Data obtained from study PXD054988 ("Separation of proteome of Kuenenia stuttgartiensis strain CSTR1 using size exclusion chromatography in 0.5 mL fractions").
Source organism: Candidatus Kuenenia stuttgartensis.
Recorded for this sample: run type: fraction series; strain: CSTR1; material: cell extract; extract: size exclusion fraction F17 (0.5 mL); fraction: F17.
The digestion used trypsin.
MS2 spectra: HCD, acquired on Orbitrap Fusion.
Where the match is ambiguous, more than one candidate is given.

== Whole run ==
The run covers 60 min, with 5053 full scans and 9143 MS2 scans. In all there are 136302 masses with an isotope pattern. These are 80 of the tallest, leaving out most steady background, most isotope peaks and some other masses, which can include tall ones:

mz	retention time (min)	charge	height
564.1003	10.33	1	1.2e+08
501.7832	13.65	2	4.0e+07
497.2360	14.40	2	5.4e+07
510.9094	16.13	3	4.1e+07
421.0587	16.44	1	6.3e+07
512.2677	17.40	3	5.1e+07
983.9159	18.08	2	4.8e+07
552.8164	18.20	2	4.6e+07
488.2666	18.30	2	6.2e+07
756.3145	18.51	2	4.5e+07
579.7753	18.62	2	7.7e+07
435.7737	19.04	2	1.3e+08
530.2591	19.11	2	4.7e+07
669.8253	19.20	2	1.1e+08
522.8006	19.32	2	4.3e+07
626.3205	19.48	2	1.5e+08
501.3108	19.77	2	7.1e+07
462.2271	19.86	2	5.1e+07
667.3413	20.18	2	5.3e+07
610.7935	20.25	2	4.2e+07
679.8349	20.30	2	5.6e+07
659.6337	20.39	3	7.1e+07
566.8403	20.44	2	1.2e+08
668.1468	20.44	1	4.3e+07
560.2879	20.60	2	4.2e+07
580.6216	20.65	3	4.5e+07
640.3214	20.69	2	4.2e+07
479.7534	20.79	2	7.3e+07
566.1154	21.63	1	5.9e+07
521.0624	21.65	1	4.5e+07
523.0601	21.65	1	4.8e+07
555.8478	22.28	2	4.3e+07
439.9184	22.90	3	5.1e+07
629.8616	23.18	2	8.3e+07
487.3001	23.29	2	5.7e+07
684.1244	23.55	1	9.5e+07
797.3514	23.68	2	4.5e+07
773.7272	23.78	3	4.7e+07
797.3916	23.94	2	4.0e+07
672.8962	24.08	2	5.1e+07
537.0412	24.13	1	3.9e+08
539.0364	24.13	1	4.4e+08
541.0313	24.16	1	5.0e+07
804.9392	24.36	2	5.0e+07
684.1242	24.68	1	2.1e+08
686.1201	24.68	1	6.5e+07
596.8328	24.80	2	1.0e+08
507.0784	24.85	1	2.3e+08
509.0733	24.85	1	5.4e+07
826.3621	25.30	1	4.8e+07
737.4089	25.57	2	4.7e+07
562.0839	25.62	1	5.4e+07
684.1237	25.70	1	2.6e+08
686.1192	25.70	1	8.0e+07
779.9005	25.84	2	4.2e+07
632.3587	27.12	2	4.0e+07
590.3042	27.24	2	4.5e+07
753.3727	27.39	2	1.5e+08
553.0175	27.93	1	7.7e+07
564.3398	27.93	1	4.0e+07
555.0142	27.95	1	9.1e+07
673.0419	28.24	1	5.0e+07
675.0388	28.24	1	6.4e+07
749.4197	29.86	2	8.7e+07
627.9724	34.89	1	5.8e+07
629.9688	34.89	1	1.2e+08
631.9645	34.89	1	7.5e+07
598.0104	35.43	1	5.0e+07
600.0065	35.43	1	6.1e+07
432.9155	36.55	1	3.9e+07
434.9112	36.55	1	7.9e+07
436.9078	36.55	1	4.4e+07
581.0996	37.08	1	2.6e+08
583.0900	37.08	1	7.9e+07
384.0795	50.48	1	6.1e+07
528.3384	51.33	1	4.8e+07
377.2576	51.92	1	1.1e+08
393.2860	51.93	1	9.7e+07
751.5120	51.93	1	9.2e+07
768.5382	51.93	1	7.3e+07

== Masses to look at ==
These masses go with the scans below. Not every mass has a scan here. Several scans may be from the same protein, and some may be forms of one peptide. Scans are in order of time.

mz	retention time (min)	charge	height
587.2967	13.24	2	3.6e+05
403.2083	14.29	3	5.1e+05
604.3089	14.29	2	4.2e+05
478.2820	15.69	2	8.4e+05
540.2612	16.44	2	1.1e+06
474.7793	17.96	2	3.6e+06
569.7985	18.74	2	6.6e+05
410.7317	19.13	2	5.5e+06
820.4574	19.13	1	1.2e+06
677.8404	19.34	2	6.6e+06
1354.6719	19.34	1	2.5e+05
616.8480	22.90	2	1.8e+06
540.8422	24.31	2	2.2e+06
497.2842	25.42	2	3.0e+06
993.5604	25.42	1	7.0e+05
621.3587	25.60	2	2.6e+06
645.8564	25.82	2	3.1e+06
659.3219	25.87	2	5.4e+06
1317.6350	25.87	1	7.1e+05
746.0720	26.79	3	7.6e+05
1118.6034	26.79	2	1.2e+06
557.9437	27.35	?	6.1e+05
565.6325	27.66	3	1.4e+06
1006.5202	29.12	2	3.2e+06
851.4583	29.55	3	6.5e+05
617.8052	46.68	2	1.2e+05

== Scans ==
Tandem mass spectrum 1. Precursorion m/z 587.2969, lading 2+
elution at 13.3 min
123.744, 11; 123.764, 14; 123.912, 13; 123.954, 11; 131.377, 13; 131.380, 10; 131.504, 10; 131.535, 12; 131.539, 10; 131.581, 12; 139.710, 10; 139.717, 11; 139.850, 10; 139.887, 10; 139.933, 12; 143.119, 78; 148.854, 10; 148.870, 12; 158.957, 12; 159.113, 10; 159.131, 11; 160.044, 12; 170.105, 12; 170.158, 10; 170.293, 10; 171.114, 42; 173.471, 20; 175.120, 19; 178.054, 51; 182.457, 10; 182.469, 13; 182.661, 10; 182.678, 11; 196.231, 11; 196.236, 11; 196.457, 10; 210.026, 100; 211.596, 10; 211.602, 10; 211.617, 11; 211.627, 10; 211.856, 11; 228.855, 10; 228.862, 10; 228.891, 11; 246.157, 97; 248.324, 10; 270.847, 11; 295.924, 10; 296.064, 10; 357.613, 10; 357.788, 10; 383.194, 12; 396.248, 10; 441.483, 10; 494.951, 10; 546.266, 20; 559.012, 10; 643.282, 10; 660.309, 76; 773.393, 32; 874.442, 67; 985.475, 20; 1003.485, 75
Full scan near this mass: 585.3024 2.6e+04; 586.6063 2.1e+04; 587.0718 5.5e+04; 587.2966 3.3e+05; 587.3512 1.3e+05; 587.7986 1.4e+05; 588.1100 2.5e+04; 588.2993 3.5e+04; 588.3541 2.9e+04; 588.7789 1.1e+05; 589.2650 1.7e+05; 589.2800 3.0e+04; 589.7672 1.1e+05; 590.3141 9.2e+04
Candidates, best first: {"AVETINNQER": "99%"}
Fragment ions:
* 143.119 = a2+
* 171.114 = b2+
* 175.120 = y1+
* 383.194 = b4-H2O+
* 546.266 = y4+
* 643.282 = y5-NH3+
* 660.309 = y5+
* 773.393 = y6+
* 874.442 = y7+
* 985.475 = y8-H2O+
* 1003.485 = y8+

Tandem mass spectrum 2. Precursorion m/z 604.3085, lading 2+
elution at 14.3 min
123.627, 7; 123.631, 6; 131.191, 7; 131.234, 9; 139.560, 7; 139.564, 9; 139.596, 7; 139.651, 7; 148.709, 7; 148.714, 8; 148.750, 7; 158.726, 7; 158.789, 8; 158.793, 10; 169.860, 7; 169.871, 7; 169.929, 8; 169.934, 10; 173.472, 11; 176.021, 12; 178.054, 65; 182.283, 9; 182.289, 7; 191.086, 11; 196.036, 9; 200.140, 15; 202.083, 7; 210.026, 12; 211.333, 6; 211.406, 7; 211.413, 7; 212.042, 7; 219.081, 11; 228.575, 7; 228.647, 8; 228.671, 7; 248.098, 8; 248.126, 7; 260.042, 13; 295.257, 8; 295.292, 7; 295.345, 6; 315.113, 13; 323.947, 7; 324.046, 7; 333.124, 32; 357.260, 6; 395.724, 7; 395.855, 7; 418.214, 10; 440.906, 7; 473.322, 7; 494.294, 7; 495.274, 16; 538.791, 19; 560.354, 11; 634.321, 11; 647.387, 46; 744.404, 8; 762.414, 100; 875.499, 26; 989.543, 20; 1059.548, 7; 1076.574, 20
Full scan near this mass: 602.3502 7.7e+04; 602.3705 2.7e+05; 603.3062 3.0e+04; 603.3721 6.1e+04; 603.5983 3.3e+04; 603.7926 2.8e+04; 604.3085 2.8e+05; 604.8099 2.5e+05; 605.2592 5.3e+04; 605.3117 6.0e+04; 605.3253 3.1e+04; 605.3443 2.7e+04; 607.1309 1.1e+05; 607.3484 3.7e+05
Candidates, best first: {"MSNIDSSGIRK": "99%"}
Fragment ions:
* 191.086 = a2+
* 202.083 = int. SN
* 219.081 = b2+
* 315.113 = b3-H2O+
* 333.124 = b3+
* 473.322 = y4+
* 495.274 = y9++
* 538.791 = y10++
* 560.354 = y5+
* 647.387 = y6+
* 744.404 = y7-H2O+
* 762.414 = y7+
* 875.499 = y8+
* 989.543 = y9+
* 1059.548 = y10-NH3+
* 1076.574 = y10+

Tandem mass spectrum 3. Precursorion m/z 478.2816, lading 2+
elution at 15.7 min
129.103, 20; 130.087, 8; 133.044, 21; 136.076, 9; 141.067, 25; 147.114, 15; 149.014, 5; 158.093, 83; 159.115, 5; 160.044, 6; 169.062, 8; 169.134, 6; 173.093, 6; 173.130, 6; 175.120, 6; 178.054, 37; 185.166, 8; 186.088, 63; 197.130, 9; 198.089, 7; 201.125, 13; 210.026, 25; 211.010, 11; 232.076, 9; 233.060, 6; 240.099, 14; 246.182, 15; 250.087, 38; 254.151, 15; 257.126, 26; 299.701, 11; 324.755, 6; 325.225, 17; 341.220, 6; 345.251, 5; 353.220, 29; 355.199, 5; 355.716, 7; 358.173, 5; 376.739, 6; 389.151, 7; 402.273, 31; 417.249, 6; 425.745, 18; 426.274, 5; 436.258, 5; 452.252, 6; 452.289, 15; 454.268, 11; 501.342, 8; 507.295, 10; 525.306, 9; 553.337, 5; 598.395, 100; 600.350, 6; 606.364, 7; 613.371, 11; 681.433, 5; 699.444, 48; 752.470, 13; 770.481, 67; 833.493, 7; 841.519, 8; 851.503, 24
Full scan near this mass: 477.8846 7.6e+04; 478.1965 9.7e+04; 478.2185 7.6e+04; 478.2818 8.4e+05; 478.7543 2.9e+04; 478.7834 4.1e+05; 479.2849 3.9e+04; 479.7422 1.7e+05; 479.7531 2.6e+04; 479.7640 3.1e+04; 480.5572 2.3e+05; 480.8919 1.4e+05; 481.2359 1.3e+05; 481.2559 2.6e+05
Candidates, best first: {"NAATPVGVVK": "99%"}
Fragment ions:
* 129.103 = y1-H2O+
* 130.087 = y1-NH3+
* 147.114 = y1+
* 158.093 = a2+
* 169.062 = b2-NH3+
* 169.134 = int. PV-CO
* 173.093 = int. AT
* 186.088 = b2+
* 197.130 = int. PV
* 240.099 = b3-NH3+
* 246.182 = y2+
* 254.151 = int. PVG
* 257.126 = b3+
* 299.701 = y6++
* 341.220 = y7-H2O++
* 345.251 = y3+
* 353.220 = int. PVGV
* 355.199 = int. TPVG
* 358.173 = b4+
* 376.739 = y8-H2O++
* 402.273 = y4+
* 452.289 = int. PVGVV
* 501.342 = y5+
* 598.395 = y6+
* 681.433 = y7-H2O+
* 699.444 = y7+
* 752.470 = y8-H2O+
* 770.481 = y8+
* 841.519 = y9+

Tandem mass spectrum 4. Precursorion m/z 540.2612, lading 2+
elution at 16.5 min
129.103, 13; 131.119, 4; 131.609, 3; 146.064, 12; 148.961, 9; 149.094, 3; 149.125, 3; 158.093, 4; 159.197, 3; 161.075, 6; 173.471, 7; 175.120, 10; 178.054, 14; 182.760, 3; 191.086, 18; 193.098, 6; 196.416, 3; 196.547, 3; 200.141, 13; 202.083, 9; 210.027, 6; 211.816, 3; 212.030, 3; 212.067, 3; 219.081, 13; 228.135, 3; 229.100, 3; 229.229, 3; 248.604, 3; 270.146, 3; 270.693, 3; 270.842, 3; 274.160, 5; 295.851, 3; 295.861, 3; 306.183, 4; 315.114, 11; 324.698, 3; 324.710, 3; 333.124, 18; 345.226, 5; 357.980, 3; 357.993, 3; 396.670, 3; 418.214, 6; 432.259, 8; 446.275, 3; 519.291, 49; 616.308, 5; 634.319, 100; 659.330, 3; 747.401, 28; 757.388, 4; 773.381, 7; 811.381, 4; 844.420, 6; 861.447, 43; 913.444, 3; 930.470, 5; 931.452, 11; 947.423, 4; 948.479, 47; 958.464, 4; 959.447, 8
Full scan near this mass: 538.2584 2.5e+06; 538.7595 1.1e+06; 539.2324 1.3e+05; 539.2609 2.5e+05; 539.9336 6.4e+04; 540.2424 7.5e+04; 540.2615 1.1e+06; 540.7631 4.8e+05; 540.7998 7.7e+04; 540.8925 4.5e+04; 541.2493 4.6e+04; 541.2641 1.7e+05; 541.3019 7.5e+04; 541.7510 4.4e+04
Against scan 2, this peptide measures about 128.09 Da lighter. Shared peaks include scan 2's b2+ and b3+. Shifted by that mass: scan 2's y4+ to 345.226 (y3+ here), y5+ to 432.259 (y4+ here), y6+ to 519.291 (y5+ here), y7+ to 634.319 (y6+ here), y8+ to 747.401 (y7+ here).
Candidates, best first: {"MSNIDSSGIR": "99%"}
Fragment ions:
* 158.093 = y1-NH3+
* 175.120 = y1+
* 191.086 = a2+
* 200.141 = int. NI-CO
* 202.083 = int. SN
* 219.081 = b2+
* 228.135 = int. NI
* 315.114 = b3-H2O+
* 333.124 = b3+
* 345.226 = y3+
* 432.259 = y4+
* 519.291 = y5+
* 616.308 = y6-H2O+
* 634.319 = y6+
* 747.401 = y7+
* 844.420 = y8-NH3+
* 861.447 = y8+
* 930.470 = y9-H2O+
* 931.452 = y9-NH3+
* 948.479 = y9+

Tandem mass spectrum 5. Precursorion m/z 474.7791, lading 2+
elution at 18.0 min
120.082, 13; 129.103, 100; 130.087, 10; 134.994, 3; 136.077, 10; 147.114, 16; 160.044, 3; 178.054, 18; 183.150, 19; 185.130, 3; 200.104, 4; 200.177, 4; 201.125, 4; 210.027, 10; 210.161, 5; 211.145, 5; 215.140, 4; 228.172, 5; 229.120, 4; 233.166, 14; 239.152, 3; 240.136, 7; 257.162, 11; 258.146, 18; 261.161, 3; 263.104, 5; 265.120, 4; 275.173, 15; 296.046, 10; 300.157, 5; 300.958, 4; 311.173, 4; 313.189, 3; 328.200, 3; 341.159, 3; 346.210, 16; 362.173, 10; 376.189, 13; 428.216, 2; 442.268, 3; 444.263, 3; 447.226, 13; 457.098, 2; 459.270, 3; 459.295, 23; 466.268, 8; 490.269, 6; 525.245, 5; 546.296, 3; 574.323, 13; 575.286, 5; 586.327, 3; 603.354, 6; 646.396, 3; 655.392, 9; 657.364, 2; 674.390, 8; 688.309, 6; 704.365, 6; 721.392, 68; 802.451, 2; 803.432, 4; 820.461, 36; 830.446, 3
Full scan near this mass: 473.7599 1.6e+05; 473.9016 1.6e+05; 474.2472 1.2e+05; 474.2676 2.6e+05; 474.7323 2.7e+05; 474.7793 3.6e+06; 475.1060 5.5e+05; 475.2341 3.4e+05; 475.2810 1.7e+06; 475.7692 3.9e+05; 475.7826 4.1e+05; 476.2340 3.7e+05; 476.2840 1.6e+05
Candidates, best first: {"KVFDLAQK": "99%"}
Fragment ions:
* 120.082 = imm F
* 129.103 = y1-H2O+
* 130.087 = y1-NH3+
* 147.114 = y1+
* 185.130 = int. LA
* 200.104 = int. AQ
* 200.177 = a2+
* 201.125 = int. DL-CO
* 210.161 = b2-H2O+
* 211.145 = b2-NH3+
* 228.172 = b2+
* 229.120 = int. DL
* 257.162 = y2-H2O+
* 258.146 = y2-NH3+
* 263.104 = int. FD
* 275.173 = y2+
* 300.157 = int. DLA
* 313.189 = int. LAQ
* 328.200 = y3-H2O+
* 346.210 = y3+
* 362.173 = int. VFD
* 376.189 = int. FDL
* 428.216 = int. DLAQ
* 442.268 = y4-NH3+
* 447.226 = int. FDLA
* 459.295 = y4+
* 466.268 = p-NH3++
* 490.269 = b4+
* 574.323 = y5+
* 586.327 = b5-NH3+
* 603.354 = b5+
* 646.396 = a6+
* 657.364 = b6-NH3+
* 674.390 = b6+
* 704.365 = y6-NH3+
* 721.392 = y6+
* 802.451 = b7+
* 803.432 = y7-NH3+
* 820.461 = y7+

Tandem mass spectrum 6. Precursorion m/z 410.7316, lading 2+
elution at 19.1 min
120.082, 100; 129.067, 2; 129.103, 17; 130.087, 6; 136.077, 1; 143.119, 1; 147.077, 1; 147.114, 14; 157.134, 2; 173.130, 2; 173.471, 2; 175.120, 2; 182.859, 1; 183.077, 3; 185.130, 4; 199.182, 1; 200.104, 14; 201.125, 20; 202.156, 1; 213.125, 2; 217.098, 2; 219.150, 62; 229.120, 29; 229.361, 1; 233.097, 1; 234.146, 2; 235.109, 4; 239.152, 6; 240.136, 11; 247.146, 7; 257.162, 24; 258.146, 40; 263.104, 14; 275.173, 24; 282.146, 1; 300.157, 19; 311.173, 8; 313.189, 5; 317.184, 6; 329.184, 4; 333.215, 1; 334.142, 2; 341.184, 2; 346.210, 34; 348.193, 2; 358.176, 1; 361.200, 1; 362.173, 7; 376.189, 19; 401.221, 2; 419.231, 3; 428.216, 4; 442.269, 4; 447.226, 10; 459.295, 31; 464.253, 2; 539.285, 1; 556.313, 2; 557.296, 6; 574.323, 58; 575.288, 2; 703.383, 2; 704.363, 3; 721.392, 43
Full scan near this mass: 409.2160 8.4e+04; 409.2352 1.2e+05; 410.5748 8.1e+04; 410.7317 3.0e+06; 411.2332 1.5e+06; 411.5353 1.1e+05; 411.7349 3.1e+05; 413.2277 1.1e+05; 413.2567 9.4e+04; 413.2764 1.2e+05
Relative to scan 5, this peptide measures about 128.10 Da lighter. Recurring here: scan 5's y1+, y2+, y3+, y4+, y5+ and y6+. Moved by the same mass: scan 5's b4+ to 362.173 (b3+ here).
Candidates, best first: {"VFDLAQK": "99%"}
Fragment ions:
* 120.082 = imm F
* 129.103 = y1-H2O+
* 130.087 = y1-NH3+
* 147.114 = y1+
* 157.134 = int. LA-CO
* 185.130 = int. LA
* 200.104 = int. AQ
* 201.125 = int. DL-CO
* 219.150 = a2+
* 229.120 = int. DL
* 235.109 = int. FD-CO
* 247.146 = b2+
* 257.162 = y2-H2O+
* 258.146 = y2-NH3+
* 263.104 = int. FD
* 275.173 = y2+
* 300.157 = int. DLA
* 313.189 = int. LAQ
* 329.184 = y3-NH3+
* 346.210 = y3+
* 361.200 = y6++
* 362.173 = b3+
* 376.189 = int. FDL
* 428.216 = int. DLAQ
* 442.269 = y4-NH3+
* 447.226 = int. FDLA
* 459.295 = y4+
* 556.313 = y5-H2O+
* 557.296 = y5-NH3+
* 574.323 = y5+
* 703.383 = y6-H2O+
* 704.363 = y6-NH3+
* 721.392 = y6+

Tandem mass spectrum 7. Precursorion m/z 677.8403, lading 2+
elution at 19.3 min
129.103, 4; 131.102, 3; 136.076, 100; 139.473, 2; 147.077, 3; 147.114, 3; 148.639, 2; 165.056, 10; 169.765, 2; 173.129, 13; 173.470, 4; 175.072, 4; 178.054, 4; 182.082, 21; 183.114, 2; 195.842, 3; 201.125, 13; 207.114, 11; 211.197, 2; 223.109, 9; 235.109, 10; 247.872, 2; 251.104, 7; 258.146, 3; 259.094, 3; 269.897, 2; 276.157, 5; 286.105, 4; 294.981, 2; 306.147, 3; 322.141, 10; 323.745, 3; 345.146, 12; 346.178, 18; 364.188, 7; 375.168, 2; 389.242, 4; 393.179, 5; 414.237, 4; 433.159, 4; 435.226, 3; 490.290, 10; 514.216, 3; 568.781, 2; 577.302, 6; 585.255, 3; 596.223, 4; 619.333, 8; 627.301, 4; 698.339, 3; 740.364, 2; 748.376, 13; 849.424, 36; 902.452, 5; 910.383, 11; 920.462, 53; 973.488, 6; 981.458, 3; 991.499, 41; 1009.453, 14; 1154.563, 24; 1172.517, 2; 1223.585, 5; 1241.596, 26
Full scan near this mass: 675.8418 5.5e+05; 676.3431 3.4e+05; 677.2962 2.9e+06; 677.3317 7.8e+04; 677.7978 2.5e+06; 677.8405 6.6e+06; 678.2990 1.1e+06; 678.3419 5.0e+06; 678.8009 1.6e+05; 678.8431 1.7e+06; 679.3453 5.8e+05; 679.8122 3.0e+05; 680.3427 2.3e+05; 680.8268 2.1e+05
Candidates, best first: {"ISYAATEETIEK": "99%"}
Fragment ions:
* 129.103 = y1-H2O+
* 136.076 = imm Y
* 147.114 = y1+
* 173.129 = a2+
* 183.114 = b2-H2O+
* 201.125 = b2+
* 207.114 = int. YA-CO
* 223.109 = int. SY-CO
* 235.109 = int. YA
* 251.104 = int. SY
* 258.146 = y2-H2O+
* 259.094 = int. EE
* 276.157 = y2+
* 306.147 = int. YAA
* 322.141 = int. SYA
* 346.178 = b3-H2O+
* 364.188 = b3+
* 389.242 = y3+
* 393.179 = int. SYAA
* 435.226 = b4+
* 490.290 = y4+
* 568.781 = y10-H2O++
* 619.333 = y5+
* 748.376 = y6+
* 849.424 = y7+
* 902.452 = y8-H2O+
* 920.462 = y8+
* 973.488 = y9-H2O+
* 991.499 = y9+
* 1154.563 = y10+
* 1223.585 = y11-H2O+
* 1241.596 = y11+

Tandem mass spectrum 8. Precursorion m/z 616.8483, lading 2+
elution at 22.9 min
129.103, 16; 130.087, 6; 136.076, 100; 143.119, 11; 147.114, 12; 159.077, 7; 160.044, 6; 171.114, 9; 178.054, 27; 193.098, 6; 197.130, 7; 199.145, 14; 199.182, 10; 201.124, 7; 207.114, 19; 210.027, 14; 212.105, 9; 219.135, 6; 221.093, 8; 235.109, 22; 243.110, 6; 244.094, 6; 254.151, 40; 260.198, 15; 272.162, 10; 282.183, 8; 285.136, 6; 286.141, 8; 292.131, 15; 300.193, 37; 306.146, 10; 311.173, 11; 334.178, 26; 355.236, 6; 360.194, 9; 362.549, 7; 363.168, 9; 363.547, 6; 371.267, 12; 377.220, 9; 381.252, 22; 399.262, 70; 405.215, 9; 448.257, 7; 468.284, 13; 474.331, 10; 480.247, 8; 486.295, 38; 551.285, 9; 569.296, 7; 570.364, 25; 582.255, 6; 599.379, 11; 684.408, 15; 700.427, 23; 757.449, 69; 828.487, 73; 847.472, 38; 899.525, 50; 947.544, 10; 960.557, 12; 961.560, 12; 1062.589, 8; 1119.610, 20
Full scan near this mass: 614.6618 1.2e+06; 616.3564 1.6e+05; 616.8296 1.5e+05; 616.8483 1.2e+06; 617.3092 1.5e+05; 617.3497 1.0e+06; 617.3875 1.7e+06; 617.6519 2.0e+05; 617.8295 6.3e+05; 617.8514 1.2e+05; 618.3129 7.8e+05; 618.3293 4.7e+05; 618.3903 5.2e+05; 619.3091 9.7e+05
Candidates, best first: {"LGYAAGPETIIK": "99%"}
Fragment ions:
* 129.103 = y1-H2O+
* 130.087 = y1-NH3+
* 136.076 = imm Y
* 143.119 = a2+
* 147.114 = y1+
* 171.114 = b2+
* 260.198 = y2+
* 292.131 = int. GYA
* 306.146 = int. YAA
* 334.178 = b3+
* 363.168 = int. GYAA
* 377.220 = a4+
* 405.215 = b4+
* 474.331 = y4+
* 700.427 = y6+
* 757.449 = y7+
* 828.487 = y8+
* 899.525 = y9+
* 1062.589 = y10+
* 1119.610 = y11+

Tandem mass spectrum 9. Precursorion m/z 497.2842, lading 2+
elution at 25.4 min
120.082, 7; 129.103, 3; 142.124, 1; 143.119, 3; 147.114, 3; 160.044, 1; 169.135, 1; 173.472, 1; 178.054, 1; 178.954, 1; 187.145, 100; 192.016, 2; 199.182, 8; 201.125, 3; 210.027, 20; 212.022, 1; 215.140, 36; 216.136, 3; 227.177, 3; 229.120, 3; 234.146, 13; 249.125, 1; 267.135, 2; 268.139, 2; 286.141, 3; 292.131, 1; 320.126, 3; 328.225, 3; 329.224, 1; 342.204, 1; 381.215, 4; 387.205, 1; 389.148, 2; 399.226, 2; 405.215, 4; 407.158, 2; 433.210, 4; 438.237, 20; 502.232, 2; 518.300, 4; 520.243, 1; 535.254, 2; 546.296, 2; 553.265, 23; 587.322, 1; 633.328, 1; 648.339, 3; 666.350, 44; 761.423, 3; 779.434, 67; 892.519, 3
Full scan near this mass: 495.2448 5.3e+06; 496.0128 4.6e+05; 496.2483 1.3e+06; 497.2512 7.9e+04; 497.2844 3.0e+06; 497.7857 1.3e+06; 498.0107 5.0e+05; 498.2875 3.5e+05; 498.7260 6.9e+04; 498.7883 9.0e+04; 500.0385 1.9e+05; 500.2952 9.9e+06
Candidates, best first: {"TLILDGFSK": "99%"}
Fragment ions:
* 120.082 = imm F
* 129.103 = y1-H2O+
* 147.114 = y1+
* 187.145 = a2+
* 199.182 = int. LI-CO
* 201.125 = int. LD-CO
* 215.140 = b2+
* 216.136 = y2-H2O+
* 227.177 = int. LI
* 229.120 = int. LD
* 234.146 = y2+
* 286.141 = int. LDG
* 292.131 = int. GFS
* 320.126 = int. DGF
* 328.225 = b3+
* 342.204 = int. ILD
* 381.215 = y3+
* 399.226 = int. ILDG
* 407.158 = int. DGFS
* 433.210 = int. LDGF
* 438.237 = y4+
* 535.254 = y5-H2O+
* 553.265 = y5+
* 648.339 = y6-H2O+
* 666.350 = y6+
* 761.423 = y7-H2O+
* 779.434 = y7+
* 892.519 = y8+

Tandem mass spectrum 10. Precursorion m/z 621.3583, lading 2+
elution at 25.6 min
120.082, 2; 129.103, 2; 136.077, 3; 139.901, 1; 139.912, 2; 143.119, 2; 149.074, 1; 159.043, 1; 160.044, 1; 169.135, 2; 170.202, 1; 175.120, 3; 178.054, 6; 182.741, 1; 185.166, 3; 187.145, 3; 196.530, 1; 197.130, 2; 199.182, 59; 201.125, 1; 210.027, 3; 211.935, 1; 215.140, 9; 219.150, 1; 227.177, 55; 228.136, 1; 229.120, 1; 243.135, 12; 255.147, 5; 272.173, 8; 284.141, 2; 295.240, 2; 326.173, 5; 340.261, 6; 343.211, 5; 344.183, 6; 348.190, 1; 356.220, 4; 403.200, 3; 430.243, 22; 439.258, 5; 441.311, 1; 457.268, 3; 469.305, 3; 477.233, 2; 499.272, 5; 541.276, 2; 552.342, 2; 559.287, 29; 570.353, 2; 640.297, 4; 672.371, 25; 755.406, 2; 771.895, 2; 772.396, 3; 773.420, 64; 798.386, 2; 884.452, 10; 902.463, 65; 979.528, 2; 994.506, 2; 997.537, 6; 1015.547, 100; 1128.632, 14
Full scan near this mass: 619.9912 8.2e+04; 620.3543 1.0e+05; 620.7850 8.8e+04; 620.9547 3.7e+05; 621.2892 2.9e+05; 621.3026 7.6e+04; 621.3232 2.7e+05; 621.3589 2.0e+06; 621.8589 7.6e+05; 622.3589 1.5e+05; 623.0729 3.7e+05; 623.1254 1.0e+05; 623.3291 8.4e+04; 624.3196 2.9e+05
Candidates, best first: {"ILLETLESAPR": "99%"}
Fragment ions:
* 175.120 = y1+
* 187.145 = int. TL-CO
* 197.130 = int. TL-H2O
* 199.182 = a2+
* 215.140 = int. TL
* 227.177 = b2+
* 243.135 = int. LE
* 255.147 = y2-NH3+
* 272.173 = y2+
* 326.173 = int. LET-H2O
* 340.261 = b3+
* 343.211 = y3+
* 344.183 = int. LET
* 356.220 = int. LLE
* 430.243 = y4+
* 441.311 = a4+
* 457.268 = int. LLET
* 469.305 = b4+
* 499.272 = y9-H2O++
* 541.276 = y5-H2O+
* 552.342 = b5-H2O+
* 559.287 = y5+
* 570.353 = b5+
* 672.371 = y6+
* 755.406 = y7-H2O+
* 773.420 = y7+
* 884.452 = y8-H2O+
* 902.463 = y8+
* 997.537 = y9-H2O+
* 1015.547 = y9+
* 1128.632 = y10+

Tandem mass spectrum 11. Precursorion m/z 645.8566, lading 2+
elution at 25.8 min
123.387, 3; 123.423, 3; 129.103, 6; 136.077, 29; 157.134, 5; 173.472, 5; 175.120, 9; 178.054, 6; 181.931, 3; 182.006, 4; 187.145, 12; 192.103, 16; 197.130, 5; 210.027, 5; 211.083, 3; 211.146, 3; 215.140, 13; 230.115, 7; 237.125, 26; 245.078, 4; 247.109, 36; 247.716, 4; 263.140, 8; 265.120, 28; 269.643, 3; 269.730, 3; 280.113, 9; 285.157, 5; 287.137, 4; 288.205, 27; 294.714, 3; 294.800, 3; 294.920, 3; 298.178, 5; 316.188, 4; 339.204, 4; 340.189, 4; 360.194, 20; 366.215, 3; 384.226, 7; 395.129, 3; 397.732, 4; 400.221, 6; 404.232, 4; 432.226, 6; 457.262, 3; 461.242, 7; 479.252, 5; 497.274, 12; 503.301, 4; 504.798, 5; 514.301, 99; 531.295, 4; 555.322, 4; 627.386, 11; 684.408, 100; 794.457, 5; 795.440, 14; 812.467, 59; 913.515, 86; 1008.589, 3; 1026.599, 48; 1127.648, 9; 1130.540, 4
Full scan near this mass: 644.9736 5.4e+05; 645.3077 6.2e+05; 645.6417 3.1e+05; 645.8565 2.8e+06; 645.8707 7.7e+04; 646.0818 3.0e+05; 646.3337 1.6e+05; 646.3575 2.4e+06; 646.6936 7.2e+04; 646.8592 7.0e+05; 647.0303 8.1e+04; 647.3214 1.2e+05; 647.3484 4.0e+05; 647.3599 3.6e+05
Candidates, best first: {"YTLTQGIPELR": "99%"}
Fragment ions:
* 136.077 = imm Y
* 175.120 = y1+
* 187.145 = int. TL-CO
* 197.130 = int. TL-H2O
* 211.146 = int. IP
* 215.140 = int. TL
* 230.115 = int. TQ
* 237.125 = a2+
* 247.109 = b2-H2O+
* 265.120 = b2+
* 287.137 = int. TQG
* 288.205 = y2+
* 298.178 = int. TLT-H2O
* 316.188 = int. TLT
* 340.189 = int. IPE
* 360.194 = b3-H2O+
* 397.732 = y7-H2O++
* 400.221 = y3-NH3+
* 457.262 = y8++
* 461.242 = b4-H2O+
* 479.252 = b4+
* 497.274 = y4-NH3+
* 504.798 = y9-H2O++
* 514.301 = y4+
* 555.322 = y10-H2O++
* 627.386 = y5+
* 684.408 = y6+
* 794.457 = y7-H2O+
* 795.440 = y7-NH3+
* 812.467 = y7+
* 913.515 = y8+
* 1008.589 = y9-H2O+
* 1026.599 = y9+
* 1127.648 = y10+

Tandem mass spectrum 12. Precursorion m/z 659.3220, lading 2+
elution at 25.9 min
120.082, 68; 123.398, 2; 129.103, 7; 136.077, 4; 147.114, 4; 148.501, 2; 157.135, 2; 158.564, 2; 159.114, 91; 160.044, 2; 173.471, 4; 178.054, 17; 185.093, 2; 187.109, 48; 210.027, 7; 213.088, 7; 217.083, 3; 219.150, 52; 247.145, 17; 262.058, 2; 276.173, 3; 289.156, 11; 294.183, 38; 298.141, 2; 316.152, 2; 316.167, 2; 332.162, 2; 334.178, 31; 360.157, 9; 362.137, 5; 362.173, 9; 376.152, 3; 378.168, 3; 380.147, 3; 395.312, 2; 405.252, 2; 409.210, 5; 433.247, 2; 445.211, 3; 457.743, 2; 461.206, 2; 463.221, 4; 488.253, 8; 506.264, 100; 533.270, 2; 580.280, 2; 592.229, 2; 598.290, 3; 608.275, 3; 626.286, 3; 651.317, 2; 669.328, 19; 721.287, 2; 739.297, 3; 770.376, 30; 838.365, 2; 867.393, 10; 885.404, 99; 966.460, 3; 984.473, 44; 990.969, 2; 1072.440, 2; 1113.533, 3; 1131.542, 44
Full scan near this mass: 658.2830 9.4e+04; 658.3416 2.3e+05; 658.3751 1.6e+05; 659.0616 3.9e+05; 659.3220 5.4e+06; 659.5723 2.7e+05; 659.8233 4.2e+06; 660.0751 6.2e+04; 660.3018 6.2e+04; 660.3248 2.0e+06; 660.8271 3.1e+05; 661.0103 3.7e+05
Candidates, best first: {"SVFVDTYPDFK": "99%"}
Fragment ions:
* 120.082 = imm F
* 129.103 = y1-H2O+
* 136.077 = imm Y
* 147.114 = y1+
* 159.114 = a2+
* 185.093 = int. PD-CO
* 187.109 = b2+
* 213.088 = int. PD
* 217.083 = int. DT
* 219.150 = int. VF-CO
* 247.145 = int. VF
* 276.173 = y2-H2O+
* 294.183 = y2+
* 298.141 = int. VDT-H2O
* 316.152 = int. VDT
* 316.167 = b3-H2O+
* 334.178 = b3+
* 360.157 = int. PDF
* 362.137 = int. DTY-H2O
* 362.173 = int. FVD
* 376.152 = int. YPD
* 380.147 = int. DTY
* 405.252 = a4+
* 409.210 = y3+
* 433.247 = b4+
* 463.221 = int. FVDT
* 488.253 = y4-H2O+
* 506.264 = y4+
* 651.317 = y5-H2O+
* 669.328 = y5+
* 770.376 = y6+
* 867.393 = y7-H2O+
* 885.404 = y7+
* 966.460 = y8-H2O+
* 984.473 = y8+
* 1113.533 = y9-H2O+
* 1131.542 = y9+

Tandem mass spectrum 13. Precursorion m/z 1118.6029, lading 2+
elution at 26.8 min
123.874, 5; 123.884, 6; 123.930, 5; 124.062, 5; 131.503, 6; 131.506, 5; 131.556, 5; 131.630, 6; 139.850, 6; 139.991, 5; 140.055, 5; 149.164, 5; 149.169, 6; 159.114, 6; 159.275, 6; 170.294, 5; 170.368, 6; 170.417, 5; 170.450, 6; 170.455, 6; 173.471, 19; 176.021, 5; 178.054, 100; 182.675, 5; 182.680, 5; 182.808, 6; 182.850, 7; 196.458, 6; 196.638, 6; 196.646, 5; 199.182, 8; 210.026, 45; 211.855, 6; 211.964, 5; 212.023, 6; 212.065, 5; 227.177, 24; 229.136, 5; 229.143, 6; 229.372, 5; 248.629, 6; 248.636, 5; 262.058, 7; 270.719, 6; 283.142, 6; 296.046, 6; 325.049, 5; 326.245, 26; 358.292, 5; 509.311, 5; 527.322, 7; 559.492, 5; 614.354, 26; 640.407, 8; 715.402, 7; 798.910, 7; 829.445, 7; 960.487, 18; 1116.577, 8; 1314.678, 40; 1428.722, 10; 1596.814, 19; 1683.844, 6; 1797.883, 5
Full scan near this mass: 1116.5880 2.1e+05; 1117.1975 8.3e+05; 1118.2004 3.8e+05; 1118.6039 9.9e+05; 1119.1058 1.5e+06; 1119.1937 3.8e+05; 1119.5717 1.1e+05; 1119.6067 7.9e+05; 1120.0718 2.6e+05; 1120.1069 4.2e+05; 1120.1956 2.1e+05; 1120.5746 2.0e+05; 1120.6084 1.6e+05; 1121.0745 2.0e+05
Candidates, best first: {"IIVINSPANPTGVMNTPQELK": "99%"}
Fragment ions:
* 199.182 = a2+
* 227.177 = b2+
* 283.142 = int. PAN
* 326.245 = b3+
* 614.354 = y5+
* 640.407 = b6+
* 715.402 = y6+
* 798.910 = y15++
* 829.445 = y7+
* 960.487 = y8+
* 1116.577 = y10+
* 1314.678 = y12+
* 1428.722 = y13+
* 1596.814 = y15+
* 1683.844 = y16+
* 1797.883 = y17+

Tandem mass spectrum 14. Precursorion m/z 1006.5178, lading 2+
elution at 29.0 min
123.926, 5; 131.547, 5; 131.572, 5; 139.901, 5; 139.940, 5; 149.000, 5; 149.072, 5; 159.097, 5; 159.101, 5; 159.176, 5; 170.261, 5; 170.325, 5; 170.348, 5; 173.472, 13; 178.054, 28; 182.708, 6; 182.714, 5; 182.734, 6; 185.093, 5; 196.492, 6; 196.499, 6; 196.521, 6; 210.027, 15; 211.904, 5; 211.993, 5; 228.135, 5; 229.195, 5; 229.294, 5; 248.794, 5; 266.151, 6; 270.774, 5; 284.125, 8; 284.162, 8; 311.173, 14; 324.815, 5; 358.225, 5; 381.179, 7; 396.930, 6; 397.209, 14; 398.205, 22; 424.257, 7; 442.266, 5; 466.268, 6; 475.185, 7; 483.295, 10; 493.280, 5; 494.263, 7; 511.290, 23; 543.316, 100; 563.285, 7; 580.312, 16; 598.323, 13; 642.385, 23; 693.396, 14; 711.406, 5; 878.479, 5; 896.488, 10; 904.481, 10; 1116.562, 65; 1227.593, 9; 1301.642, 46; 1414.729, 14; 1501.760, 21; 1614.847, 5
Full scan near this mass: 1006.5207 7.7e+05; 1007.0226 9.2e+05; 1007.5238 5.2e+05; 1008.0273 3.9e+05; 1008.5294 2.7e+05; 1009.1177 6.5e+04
Candidates, best first: {"SPVNLSIGQPDFDVPGEIK": "99%"}
Fragment ions:
* 185.093 = b2+
* 228.135 = int. NL
* 266.151 = b3-H2O+
* 284.125 = int. PGE
* 284.162 = b3+
* 311.173 = int. PVN
* 381.179 = b4-NH3+
* 397.209 = int. PGEI
* 398.205 = b4+
* 424.257 = int. PVNL
* 475.185 = int. PDFD
* 483.295 = a5+
* 493.280 = b5-H2O+
* 494.263 = b5-NH3+
* 511.290 = b5+
* 543.316 = y5+
* 580.312 = b6-H2O+
* 598.323 = b6+
* 642.385 = y6+
* 693.396 = b7-H2O+
* 711.406 = b7+
* 878.479 = b9-H2O+
* 896.488 = b9+
* 904.481 = y8+
* 1116.562 = y10+
* 1227.593 = y11-NH3+
* 1301.642 = y12+
* 1414.729 = y13+
* 1501.760 = y14+
* 1614.847 = y15+

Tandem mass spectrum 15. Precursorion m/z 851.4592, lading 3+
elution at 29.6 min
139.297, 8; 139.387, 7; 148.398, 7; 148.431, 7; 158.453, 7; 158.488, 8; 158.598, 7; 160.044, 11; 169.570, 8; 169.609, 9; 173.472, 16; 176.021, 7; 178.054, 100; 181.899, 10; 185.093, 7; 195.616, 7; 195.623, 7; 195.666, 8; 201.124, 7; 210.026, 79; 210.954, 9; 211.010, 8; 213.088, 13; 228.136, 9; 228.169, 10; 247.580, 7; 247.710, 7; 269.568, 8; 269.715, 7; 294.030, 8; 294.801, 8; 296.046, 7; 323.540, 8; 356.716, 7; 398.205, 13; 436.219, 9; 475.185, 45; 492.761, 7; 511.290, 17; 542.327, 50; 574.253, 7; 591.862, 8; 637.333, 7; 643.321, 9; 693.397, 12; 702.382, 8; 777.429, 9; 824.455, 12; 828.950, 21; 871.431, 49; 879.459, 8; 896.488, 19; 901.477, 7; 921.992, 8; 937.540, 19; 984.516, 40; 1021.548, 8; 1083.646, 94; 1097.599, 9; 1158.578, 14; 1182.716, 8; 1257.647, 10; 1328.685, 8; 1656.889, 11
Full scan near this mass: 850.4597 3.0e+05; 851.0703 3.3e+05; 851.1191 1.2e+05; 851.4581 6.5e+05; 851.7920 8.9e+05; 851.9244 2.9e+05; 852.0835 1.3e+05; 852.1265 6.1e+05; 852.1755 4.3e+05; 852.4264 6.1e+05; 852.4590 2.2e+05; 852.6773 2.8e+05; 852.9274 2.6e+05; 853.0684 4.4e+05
Against scan 14, this peptide measures about 540.33 Da heavier. Shared peaks include that scan's b2+, b4+, b5+ and b9+. Shifted by that mass: scan 14's y5+ to 1083.646 (y10+ here), y6+ to 1182.716 (y11+ here), y10+ to 1656.889 (y15+ here).
Candidates, best first: {"SPVNLSIGQPDFDVPGEIKEVAIK": "90%"}
Fragment ions:
* 185.093 = b2+
* 398.205 = b4+
* 475.185 = int. PDFD
* 511.290 = b5+
* 542.327 = y10++
* 574.253 = int. PDFDV
* 591.862 = y11++
* 693.397 = b7-H2O+
* 828.950 = y15++
* 879.459 = b9-NH3+
* 896.488 = b9+
* 1021.548 = y19++
* 1083.646 = y10+
* 1182.716 = y11+
* 1656.889 = y15+

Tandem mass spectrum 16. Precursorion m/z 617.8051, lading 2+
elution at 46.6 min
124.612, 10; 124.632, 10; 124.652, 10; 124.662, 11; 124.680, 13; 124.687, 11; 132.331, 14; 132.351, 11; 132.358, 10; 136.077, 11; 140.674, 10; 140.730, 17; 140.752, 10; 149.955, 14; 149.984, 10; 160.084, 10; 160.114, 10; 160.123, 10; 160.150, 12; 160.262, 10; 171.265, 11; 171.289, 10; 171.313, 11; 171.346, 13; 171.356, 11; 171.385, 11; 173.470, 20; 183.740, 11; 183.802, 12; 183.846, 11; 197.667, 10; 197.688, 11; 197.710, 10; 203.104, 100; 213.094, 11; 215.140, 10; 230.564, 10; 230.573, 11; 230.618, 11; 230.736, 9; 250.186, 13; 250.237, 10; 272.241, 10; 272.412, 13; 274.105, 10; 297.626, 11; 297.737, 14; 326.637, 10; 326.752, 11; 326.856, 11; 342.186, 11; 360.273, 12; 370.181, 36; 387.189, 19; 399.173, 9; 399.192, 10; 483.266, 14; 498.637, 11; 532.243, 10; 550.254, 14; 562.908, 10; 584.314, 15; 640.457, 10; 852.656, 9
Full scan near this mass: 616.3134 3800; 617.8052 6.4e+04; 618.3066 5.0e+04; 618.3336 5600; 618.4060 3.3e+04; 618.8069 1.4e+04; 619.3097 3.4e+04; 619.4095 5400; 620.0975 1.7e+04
Candidates, best first: unidentified

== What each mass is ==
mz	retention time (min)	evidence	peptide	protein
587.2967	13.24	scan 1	AVETINNQER	ppcA
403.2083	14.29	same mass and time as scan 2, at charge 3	MSNIDSSGIRK	aspC
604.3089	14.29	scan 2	MSNIDSSGIRK	aspC
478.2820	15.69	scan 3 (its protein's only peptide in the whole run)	NAATPVGVVK	Cobalt-precorrin-3b C17-methyltransferase (A0A2C9CKP3) (rests on one peptide)
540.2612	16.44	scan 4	MSNIDSSGIR	aspC
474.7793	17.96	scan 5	KVFDLAQK	aspC
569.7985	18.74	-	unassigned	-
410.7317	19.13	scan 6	VFDLAQK	aspC
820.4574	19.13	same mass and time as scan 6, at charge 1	VFDLAQK	aspC
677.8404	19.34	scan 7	ISYAATEETIEK	aspC
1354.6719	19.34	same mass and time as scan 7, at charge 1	ISYAATEETIEK	aspC
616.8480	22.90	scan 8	LGYAAGPETIIK	aspC
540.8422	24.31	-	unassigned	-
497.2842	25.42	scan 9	TLILDGFSK	aspC
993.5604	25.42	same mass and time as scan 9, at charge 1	TLILDGFSK	aspC
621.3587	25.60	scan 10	ILLETLESAPR	ppcA
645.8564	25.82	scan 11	YTLTQGIPELR	aspC
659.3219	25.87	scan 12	SVFVDTYPDFK	aspC
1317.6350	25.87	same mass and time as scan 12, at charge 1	SVFVDTYPDFK	aspC
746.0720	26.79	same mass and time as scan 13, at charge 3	IIVINSPANPTGVMNTPQELK	aspC
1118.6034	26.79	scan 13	IIVINSPANPTGVMNTPQELK	aspC
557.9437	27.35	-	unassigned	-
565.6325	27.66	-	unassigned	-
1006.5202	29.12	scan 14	SPVNLSIGQPDFDVPGEIK	aspC
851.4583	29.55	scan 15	SPVNLSIGQPDFDVPGEIKEVAIK	aspC
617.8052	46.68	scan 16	unassigned	-

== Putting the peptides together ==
- Scans 1 and 10: 2 peptides of Phosphoenolpyruvate carboxylase (ppcA, Q1PXR4, Kuenenia stuttgartiensis). These scans cover residues 100-110 and 301-310 of its 490 residues.
- Scans 2, 4, 5, 6, 7, 8, 9, 11, 12, 13, 14 and 15: 12 peptides of Aminotransferase (aspC, Q1PX69, Kuenenia stuttgartiensis). These scans cover residues 6-23, 26-49, 58-68, 131-141, 157-177, 215-223, 232-243 and 343-354 of its 363 residues.